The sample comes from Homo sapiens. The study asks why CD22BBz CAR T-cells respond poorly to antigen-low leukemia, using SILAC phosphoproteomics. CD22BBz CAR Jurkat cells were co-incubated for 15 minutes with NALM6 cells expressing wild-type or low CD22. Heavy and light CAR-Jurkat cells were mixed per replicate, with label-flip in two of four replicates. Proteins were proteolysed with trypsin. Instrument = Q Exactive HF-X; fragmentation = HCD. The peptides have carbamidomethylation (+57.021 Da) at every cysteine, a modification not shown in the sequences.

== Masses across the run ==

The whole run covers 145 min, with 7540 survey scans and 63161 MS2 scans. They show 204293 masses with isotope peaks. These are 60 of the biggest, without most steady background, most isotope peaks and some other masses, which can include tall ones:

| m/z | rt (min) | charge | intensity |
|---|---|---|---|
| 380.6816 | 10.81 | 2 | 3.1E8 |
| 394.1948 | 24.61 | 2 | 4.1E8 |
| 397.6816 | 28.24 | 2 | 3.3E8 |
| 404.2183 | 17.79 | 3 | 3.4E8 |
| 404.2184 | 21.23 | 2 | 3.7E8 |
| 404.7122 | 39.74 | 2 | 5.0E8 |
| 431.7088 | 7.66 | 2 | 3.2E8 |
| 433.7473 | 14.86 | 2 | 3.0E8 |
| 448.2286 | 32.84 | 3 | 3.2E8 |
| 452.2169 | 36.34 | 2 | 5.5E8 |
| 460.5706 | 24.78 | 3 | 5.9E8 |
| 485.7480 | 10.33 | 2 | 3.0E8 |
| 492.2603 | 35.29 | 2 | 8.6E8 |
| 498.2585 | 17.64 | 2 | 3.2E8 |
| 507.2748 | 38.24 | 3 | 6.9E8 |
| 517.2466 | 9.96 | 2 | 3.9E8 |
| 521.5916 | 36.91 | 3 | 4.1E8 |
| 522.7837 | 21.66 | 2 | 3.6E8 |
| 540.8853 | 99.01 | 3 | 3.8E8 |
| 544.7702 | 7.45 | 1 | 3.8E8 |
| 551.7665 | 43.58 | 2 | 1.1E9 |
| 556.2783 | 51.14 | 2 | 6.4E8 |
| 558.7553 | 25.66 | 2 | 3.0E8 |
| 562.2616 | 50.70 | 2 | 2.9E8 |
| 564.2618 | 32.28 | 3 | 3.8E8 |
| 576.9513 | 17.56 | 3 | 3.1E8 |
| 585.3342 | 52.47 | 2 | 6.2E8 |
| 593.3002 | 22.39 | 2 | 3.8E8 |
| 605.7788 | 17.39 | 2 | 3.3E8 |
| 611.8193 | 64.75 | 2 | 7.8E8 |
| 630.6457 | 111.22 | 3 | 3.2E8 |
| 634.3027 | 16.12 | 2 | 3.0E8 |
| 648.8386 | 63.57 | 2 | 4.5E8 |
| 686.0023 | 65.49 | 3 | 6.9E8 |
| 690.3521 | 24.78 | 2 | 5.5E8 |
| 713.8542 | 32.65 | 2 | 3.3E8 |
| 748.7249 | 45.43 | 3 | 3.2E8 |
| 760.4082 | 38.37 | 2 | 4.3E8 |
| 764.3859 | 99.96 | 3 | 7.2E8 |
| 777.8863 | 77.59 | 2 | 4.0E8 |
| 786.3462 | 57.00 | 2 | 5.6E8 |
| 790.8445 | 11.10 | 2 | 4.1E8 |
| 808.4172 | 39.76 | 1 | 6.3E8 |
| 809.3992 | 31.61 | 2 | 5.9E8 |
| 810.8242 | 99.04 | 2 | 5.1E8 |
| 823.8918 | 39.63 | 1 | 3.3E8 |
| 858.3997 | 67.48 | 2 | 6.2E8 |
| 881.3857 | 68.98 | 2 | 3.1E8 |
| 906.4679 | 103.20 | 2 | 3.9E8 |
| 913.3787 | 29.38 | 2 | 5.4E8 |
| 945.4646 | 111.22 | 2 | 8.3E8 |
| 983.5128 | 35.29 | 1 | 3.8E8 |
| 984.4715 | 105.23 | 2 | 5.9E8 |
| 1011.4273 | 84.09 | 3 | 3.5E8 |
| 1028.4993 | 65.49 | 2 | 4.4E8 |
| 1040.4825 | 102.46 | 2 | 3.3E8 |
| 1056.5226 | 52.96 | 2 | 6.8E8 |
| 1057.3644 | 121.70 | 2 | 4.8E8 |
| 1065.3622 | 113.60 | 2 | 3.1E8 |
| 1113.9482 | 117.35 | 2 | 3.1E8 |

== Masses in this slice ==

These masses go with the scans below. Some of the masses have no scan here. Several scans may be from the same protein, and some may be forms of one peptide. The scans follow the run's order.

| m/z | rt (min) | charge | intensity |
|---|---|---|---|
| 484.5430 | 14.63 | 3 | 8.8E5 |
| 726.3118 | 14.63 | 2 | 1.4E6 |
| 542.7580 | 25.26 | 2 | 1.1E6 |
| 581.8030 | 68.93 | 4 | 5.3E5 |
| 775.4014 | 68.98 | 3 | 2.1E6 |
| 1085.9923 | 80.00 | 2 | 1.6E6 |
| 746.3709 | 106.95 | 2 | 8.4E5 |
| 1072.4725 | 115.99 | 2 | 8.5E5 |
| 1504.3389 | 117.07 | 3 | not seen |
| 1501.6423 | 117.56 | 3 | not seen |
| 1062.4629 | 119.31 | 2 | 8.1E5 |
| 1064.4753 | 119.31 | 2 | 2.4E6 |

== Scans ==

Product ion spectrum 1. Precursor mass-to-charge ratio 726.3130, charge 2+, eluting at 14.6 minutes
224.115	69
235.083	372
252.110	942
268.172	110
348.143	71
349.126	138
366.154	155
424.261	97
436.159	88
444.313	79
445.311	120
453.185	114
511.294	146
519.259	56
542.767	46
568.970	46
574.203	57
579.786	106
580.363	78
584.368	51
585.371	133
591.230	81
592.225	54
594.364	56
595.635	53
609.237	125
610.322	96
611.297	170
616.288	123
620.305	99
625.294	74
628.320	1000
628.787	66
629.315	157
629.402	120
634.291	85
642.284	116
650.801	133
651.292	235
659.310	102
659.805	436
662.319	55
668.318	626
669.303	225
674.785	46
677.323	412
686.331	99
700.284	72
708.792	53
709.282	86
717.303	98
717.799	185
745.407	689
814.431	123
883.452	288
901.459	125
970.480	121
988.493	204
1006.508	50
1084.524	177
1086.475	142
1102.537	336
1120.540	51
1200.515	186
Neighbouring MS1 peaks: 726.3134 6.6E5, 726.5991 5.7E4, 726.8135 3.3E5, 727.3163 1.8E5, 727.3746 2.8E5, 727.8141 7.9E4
Labelled peaks:
b2 252.110
y7 745.407
prec-H3PO4^2 677.323
b2-NH3 235.083
y11-H3PO4 1102.537
y10-H3PO4 988.493
y11 1200.515
prec-NH3^2 717.799
b3 366.154
y5 511.294
y10 1086.475
b3-NH3 349.126
y9-H3PO4 901.459
b6-H3PO4 609.237
y8-H3PO4 814.431
b4 453.185
y2 268.172
y12-H3PO4^2 620.305
prec-H2O^2 717.303
y4 424.261
b4-NH3 436.159
b3-H2O 348.143
a2 224.115
Hits: {"NHNSSS(ph)PHSGVSR(+6)": "98%"}
From: Mitogen-activated protein kinase kinase kinase 3 (MAP3K3, Q99759)

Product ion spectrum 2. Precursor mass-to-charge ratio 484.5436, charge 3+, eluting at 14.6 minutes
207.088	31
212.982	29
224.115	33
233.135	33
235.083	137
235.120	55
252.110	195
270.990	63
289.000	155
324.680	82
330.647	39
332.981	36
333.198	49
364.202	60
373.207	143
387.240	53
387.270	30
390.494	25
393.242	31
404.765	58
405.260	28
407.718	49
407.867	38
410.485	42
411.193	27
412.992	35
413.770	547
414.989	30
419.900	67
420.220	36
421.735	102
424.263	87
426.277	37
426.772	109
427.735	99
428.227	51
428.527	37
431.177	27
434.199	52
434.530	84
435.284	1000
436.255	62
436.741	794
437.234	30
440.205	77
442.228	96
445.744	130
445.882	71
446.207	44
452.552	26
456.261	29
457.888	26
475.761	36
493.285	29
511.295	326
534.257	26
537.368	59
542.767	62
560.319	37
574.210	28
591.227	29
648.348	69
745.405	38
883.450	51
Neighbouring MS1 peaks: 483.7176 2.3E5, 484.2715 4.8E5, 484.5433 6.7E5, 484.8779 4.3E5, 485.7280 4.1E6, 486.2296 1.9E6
Same neutral mass as scan 1, in a different charge state and at about the same time. Shared peaks include that scan's b2, y4, y5 and y7.
Labelled peaks:
y5 511.295
b2 252.110
y7^2 373.207
b2-NH3 235.083
y4 424.263
y6^2 324.680
y6 648.348
y7-H2O^2 364.202
y8-H3PO4^2 407.718
y7 745.405
a2 224.115
y5-H2O 493.285
Hits: {"NHNSSS(ph)PHSGVSR(+6)": "70%"}
From: Mitogen-activated protein kinase kinase kinase 3 (MAP3K3, Q99759), if the peptide is right

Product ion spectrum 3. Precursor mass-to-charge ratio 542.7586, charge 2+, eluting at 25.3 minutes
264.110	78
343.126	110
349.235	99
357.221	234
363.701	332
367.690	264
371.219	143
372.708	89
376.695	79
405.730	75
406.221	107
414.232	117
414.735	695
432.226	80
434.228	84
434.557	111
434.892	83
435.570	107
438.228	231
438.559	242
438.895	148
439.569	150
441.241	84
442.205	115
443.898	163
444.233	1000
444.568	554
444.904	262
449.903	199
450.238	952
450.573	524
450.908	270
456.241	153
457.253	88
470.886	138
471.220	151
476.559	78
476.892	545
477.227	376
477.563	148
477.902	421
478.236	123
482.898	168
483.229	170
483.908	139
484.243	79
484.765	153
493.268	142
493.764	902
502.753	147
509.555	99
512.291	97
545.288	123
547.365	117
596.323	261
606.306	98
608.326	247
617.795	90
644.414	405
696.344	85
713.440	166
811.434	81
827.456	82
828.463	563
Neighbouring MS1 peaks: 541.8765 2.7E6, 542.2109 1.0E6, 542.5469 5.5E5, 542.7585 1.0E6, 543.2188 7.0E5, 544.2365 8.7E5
Labelled peaks:
prec-H3PO4^2 493.764
y7-H3PO4^2 414.735
y7-H3PO4 828.463
y5 644.414
y6-H3PO4^2 357.221
y6-H3PO4 713.440
y4 547.365
b4-H3PO4 343.126
Hits: {"SADS(ph)PSFR(+6)K(+4)": "99%"}
From: Mitogen-activated protein kinase kinase kinase 3 (MAP3K3, Q99759)

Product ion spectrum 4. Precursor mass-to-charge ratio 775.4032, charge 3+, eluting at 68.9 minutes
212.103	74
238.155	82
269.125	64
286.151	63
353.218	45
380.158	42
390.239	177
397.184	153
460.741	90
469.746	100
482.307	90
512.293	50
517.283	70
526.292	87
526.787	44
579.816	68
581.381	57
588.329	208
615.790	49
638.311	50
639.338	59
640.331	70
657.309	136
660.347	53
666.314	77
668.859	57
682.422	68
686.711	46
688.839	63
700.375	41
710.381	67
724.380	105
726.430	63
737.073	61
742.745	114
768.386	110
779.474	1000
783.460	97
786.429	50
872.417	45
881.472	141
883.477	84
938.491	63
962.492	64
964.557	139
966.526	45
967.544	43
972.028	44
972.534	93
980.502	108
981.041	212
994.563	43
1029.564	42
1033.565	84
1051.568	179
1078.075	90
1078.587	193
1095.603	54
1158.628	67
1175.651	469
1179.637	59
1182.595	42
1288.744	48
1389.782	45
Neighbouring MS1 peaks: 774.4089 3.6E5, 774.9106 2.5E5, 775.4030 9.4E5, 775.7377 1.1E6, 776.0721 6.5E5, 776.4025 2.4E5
Labelled peaks:
y7 779.474
y11 1175.651
y18^2 981.041
y11^2 588.329
y10 1078.587
b10-H3PO4 1051.568
y7^2 390.239
internal PNGQ 397.184
y9 964.557
prec-H3PO4^3 742.745
b14-H3PO4^2 724.380
b9-H3PO4^2 469.746
y18-NH3^2 972.534
y4 482.307
b10-H3PO4^2 526.292
internal PN 212.103
y11-NH3^2 579.816
y6 682.422
y11-NH3 1158.628
internal PNG 269.125
b9-H3PO4 938.491
y5 581.381
b13-H3PO4^2 660.347
y12 1288.744
y19^3 686.711
y13 1389.782
b16^2 872.417
y18-H2O^2 972.028
y19^2 1029.564
b7-H3PO4 700.375
Hits: {"VS(ph)PPLSHHTLPNGQPTVLTSR(+6)": "98%"}
From: Forkhead box protein P4 (FOXP4, Q8IVH2)

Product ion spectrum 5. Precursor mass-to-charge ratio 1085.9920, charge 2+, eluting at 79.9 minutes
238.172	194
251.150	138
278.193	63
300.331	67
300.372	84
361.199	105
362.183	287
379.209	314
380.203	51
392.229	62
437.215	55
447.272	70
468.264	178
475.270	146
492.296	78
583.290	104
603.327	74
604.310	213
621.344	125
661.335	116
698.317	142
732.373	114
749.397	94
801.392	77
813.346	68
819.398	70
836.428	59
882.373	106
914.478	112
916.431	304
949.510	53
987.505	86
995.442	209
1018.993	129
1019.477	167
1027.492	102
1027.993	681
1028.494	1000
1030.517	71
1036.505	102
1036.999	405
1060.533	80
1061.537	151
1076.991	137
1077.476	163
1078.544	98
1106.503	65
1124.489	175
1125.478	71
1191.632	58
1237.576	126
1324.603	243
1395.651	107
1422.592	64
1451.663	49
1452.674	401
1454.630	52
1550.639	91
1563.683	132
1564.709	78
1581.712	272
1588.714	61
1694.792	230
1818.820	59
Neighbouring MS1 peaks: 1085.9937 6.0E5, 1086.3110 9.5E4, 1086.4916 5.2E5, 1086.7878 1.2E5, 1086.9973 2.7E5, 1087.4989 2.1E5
Labelled peaks:
prec-H3PO4^2 1036.999
y12-H3PO4 1452.674
b3 379.209
y15-H3PO4^2 916.431
b3-NH3 362.183
y13-H3PO4 1581.712
y11-H3PO4 1324.603
y14-H3PO4 1694.792
b5-NH3 604.310
prec-NH3^2 1077.476
b4-NH3 475.270
internal HL 251.150
prec-H2O^2 1076.991
b5 621.344
b6-NH3 732.373
y7-H3PO4 882.373
b3-H2O 361.199
b6 749.397
y12 1550.639
b4 492.296
b5-H2O 603.327
y11 1422.592
b10 1191.632
Hits: {"IQHLEQLLESIT(ph)ES(ph)ENK": "75%", "IQHLEQLLES(ph)ITES(ph)ENK": "10%"}
Too few site-determining ions to place the modification firmly.
From: Nesprin-2 (SYNE2, Q8WXH0)

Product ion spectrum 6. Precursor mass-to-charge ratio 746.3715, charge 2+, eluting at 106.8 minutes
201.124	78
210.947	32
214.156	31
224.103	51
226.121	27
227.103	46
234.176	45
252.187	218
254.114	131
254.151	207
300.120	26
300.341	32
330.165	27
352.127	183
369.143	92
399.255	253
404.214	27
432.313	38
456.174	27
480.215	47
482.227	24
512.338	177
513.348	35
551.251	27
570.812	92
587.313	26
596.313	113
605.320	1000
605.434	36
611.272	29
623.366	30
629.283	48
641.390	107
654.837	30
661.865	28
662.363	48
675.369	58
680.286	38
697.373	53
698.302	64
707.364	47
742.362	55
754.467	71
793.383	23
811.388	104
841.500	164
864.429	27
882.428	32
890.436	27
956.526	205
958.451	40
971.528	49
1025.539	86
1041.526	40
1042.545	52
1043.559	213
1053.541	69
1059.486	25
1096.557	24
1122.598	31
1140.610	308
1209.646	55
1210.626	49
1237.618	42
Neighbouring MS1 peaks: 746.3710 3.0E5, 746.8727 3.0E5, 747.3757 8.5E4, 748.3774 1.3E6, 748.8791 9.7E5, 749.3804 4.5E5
Labelled peaks:
y11-H3PO4^2 605.320
y10 1140.610
y3 399.255
y2 252.187
y9 1043.559
b3-H3PO4 254.151
y8 956.526
b3 352.127
y4 512.338
y7 841.500
y10^2 570.812
y9-H2O 1025.539
internal SL 201.124
y6 754.467
y11-H3PO4 1209.646
internal PSDSLE 629.283
y2-H2O 234.176
b9-H3PO4 882.428
y10-H2O 1122.598
y5-H2O 623.366
y12-H3PO4^2 661.865
internal SLE 330.165
internal PSD 300.120
Hits: {"ALS(ph)PSDSLEIFTK(+4)": "99%"}
From: Nesprin-2 (SYNE2, Q8WXH0)

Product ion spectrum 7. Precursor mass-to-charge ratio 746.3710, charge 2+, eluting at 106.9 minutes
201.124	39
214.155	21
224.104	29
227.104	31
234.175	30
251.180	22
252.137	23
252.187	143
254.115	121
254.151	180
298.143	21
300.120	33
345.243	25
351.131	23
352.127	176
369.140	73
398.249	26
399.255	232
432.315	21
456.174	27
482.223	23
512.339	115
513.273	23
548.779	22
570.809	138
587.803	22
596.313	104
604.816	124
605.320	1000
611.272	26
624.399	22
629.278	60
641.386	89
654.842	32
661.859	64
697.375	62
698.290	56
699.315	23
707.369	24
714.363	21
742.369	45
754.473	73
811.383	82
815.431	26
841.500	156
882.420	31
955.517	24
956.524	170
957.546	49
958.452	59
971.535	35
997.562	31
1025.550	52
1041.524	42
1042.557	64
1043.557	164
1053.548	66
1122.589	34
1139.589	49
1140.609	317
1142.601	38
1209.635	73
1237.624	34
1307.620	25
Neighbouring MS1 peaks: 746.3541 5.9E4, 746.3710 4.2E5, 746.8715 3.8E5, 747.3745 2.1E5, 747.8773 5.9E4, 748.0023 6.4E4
The same precursor as scan 6 and at about the same time. The peaks in common include that scan's y3, y4, y6, y7, y8, y9, y10 and y10^2.
Labelled peaks:
y11-H3PO4^2 605.320
y10 1140.609
y3 399.255
b3-H3PO4 254.151
b3 352.127
y8 956.524
y9 1043.557
y7 841.500
y2 252.187
y10^2 570.809
y4 512.339
y5 641.386
y6 754.473
y11-H3PO4 1209.635
y12-H3PO4^2 661.859
prec-H3PO4^2 697.375
internal PSDSLE 629.278
y9-H2O 1025.550
internal SL 201.124
y10-H2O 1122.589
internal PSD 300.120
b9-H3PO4 882.420
y2-H2O 234.175
y11 1307.620
y9-H2O^2 513.273
Hits: {"ALS(ph)PSDSLEIFTK(+4)": "99%"}
From: Nesprin-2 (SYNE2, Q8WXH0)

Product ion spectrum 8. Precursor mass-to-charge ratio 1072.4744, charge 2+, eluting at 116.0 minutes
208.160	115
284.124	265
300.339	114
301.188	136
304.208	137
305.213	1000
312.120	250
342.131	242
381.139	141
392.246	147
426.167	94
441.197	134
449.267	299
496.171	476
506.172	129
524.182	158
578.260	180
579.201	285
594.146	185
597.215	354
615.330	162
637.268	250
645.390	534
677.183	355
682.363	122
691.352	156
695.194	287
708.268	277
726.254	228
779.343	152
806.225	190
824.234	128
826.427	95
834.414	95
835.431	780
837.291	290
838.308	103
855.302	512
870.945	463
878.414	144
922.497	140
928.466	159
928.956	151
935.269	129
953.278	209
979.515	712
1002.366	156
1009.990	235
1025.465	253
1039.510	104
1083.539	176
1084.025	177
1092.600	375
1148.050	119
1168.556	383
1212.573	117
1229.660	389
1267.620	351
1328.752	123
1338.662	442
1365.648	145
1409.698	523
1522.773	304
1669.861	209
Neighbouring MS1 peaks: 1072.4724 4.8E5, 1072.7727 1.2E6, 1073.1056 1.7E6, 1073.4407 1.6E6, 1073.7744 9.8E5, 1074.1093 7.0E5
Labelled peaks:
y13 1409.698
y12 1338.662
y10 1168.556
y11 1267.620
y14 1522.773
b6-H3PO4 637.268
b5-H3PO4 524.182
b8-H3PO4 779.343
b9-H3PO4 878.414
y6 682.363
y9 1039.510
y15-H2O^2 834.414
Hits: {"GSM(ox)S(ph)YLAAVEEEVEESSVK(+4)": "60%", "GS(ph)M(ox)SYLAAVEEEVEESSVK(+4)": "30%"}
Too few site-determining ions to place the modification firmly.
From: Nesprin-2 (SYNE2, Q8WXH0)

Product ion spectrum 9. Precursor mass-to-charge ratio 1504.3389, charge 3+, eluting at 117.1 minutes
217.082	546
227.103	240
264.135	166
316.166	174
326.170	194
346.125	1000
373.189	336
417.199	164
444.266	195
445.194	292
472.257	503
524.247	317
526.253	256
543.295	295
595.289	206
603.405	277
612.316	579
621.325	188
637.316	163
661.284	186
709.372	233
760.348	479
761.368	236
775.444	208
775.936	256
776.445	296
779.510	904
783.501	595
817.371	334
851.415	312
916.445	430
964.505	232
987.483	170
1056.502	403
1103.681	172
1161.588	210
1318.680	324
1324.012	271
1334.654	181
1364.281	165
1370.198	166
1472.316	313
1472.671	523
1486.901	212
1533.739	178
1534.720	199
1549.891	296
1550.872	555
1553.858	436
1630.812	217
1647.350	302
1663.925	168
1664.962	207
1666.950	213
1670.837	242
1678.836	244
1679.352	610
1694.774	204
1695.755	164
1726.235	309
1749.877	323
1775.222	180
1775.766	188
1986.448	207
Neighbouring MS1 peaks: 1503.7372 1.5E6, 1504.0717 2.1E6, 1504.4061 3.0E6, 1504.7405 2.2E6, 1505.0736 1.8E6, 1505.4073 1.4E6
Labelled peaks:
b8 851.415
y5 603.405
b9 964.505
y10 1161.588
b3 326.170
y13 1533.739
y11-NH3^2 637.316
Hits: {"VPEPEALDLPDDLNLDS(ph)EDK(+4)NGGEDTDNEEGEEENPLEIK(+4)": "35%", "VPEPEALDLPDDLNLDSEDK(+4)NGGEDT(ph)DNEEGEEENPLEIK(+4)": "25%"}
Too few site-determining ions to place the modification firmly.
From: Midasin (MDN1, Q9NU22), if the peptide is right

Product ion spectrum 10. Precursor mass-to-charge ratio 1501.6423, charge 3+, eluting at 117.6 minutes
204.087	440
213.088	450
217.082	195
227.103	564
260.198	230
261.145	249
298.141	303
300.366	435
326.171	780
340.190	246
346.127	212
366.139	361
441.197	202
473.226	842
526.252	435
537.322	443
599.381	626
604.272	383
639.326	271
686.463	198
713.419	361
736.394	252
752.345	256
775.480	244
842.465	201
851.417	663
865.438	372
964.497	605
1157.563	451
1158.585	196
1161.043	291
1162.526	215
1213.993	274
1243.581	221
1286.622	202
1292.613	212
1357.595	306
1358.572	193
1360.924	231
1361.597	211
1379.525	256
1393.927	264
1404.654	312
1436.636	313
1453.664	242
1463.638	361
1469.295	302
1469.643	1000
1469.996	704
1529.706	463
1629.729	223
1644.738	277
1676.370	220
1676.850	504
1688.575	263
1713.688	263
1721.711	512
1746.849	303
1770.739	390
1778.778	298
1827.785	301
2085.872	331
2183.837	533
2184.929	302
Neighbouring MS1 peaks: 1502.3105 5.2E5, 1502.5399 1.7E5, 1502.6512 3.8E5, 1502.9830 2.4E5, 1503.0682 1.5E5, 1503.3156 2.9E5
Labelled peaks:
b3 326.171
b8 851.417
y5 599.381
b9 964.497
y30^2 1721.711
y13 1529.706
y10 1157.563
internal PEALD 526.252
y6 713.419
y19-H2O 2085.872
b16 1746.849
internal PEA 298.141
y14 1644.738
b7 736.394
internal PLE 340.190
y2 260.198
internal EDT 346.127
internal DLPD 441.197
y11 1286.622
y7 842.465
b11-H2O 1158.585
Hits: {"VPEPEALDLPDDLNLDS(ph)EDKNGGEDTDNEEGEEENPLEIK": "65%", "VPEPEALDLPDDLNLDSEDKNGGEDT(ph)DNEEGEEENPLEIK": "25%"}
Too few site-determining ions to place the modification firmly.
From: Midasin (MDN1, Q9NU22)

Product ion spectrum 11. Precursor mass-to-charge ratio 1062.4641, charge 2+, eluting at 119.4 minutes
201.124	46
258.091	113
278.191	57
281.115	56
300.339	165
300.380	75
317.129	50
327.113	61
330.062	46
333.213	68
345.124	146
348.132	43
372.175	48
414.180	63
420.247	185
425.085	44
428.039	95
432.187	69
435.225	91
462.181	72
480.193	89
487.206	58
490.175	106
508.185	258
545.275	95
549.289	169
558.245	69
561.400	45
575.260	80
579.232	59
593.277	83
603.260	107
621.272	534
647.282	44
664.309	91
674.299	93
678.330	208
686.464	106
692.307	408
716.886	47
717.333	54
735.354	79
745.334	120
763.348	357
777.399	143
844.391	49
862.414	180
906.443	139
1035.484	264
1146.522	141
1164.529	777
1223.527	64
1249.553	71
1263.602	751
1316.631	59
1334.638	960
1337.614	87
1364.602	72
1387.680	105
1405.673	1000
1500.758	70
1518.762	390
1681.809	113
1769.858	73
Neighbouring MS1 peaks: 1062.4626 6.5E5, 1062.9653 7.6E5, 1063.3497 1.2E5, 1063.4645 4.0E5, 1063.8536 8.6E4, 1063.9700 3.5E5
Labelled peaks:
y13 1405.673
y12 1334.638
y10 1164.529
y11 1263.602
b6-H3PO4 621.272
b7-H3PO4 692.307
y14 1518.762
b8-H3PO4 763.348
y9 1035.484
b5-H3PO4 508.185
y6 678.330
y4 420.247
b9-H3PO4 862.414
y5 549.289
b4-H3PO4 345.124
y7 777.399
y10-H2O 1146.522
y8 906.443
b3-H3PO4 258.091
y15 1681.809
internal SYLA 435.225
b12-H3PO4 1249.553
y14-H2O 1500.758
y3 333.213
y12-H2O 1316.631
internal VEEE 487.206
b4-H2O 425.085
Hits: {"GS(ph)MSYLAAVEEEVEESSVK": "65%", "GSMS(ph)YLAAVEEEVEESSVK": "30%"}
Too few site-determining ions to place the modification firmly.
From: Nesprin-2 (SYNE2, Q8WXH0)

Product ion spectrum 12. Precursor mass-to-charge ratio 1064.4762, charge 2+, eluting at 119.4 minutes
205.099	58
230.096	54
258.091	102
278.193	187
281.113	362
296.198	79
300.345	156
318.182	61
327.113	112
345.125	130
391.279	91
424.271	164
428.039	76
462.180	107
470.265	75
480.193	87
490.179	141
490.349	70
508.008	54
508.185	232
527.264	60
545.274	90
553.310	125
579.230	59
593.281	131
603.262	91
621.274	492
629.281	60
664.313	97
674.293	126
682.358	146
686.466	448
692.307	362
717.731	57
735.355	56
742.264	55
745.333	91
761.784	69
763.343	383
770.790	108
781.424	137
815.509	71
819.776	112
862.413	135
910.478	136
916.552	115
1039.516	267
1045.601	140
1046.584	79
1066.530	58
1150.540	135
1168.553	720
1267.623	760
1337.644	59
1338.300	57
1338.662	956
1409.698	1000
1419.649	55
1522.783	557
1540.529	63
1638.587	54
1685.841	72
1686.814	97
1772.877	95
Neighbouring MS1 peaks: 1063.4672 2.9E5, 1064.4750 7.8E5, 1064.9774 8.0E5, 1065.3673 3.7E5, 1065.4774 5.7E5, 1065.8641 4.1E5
Labelled peaks:
y13 1409.698
y12 1338.662
y11 1267.623
y10 1168.553
y14 1522.783
b6-H3PO4 621.274
b8-H3PO4 763.343
b7-H3PO4 692.307
y9 1039.516
b5-H3PO4 508.185
y4 424.271
y6 682.358
y7 781.424
b9-H3PO4 862.413
y10-H2O 1150.540
b4-H3PO4 345.125
y5 553.310
b3-H3PO4 258.091
y16 1772.877
y15 1685.841
Hits: {"GS(ph)MSYLAAVEEEVEESSVK(+4)": "70%", "GSMS(ph)YLAAVEEEVEESSVK(+4)": "25%"}
Too few site-determining ions to place the modification firmly.
From: Nesprin-2 (SYNE2, Q8WXH0)

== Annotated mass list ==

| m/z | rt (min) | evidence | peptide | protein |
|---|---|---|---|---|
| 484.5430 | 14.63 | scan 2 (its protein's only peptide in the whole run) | NHNSSS(ph)PHSGVSR(+6) (uncertain) | MAP3K3, if the peptide is right (rests on one peptide) |
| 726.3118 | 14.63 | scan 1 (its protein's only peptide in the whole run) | NHNSSS(ph)PHSGVSR(+6) | MAP3K3 (rests on one peptide) |
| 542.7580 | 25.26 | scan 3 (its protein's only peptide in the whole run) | SADS(ph)PSFR(+6)K(+4) | MAP3K3 (rests on one peptide) |
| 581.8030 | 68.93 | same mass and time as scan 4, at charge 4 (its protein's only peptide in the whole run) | VS(ph)PPLSHHTLPNGQPTVLTSR(+6) | FOXP4 (rests on one peptide) |
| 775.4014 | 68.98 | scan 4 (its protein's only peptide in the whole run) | VS(ph)PPLSHHTLPNGQPTVLTSR(+6) | FOXP4 (rests on one peptide) |
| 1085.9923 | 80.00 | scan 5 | IQHLEQLLESIT(ph)ES(ph)ENK (site uncertain) | SYNE2 |
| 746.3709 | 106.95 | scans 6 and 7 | ALS(ph)PSDSLEIFTK(+4) | SYNE2 |
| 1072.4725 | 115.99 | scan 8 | GSM(ox)S(ph)YLAAVEEEVEESSVK(+4) (site uncertain) | SYNE2 |
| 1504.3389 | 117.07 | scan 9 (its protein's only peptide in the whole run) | VPEPEALDLPDDLNLDS(ph)EDK(+4)NGGEDTDNEEGEEENPLEIK(+4) (only a guess) | MDN1, if the peptide is right (rests on one peptide) |
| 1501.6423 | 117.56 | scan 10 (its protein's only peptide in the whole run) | VPEPEALDLPDDLNLDS(ph)EDKNGGEDTDNEEGEEENPLEIK (site uncertain) | MDN1 (rests on one peptide) |
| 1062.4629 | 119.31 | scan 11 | GS(ph)MSYLAAVEEEVEESSVK (site uncertain) | SYNE2 |
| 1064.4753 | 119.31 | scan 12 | GS(ph)MSYLAAVEEEVEESSVK(+4) (site uncertain) | SYNE2 |

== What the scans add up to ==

- Scans 1 and 3: 2 peptides of Mitogen-activated protein kinase kinase kinase 3 (MAP3K3, Q99759). These scans cover residues 126-138 and 234-242 of its 626 residues. Scan 2 may belong here too.
- Scans 5, 6, 7, 8, 11 and 12: 3 peptides of Nesprin-2 (SYNE2, Q8WXH0). These scans cover residues 1770-1782, 4107-4125 and 5162-5178 of its 6885 residues.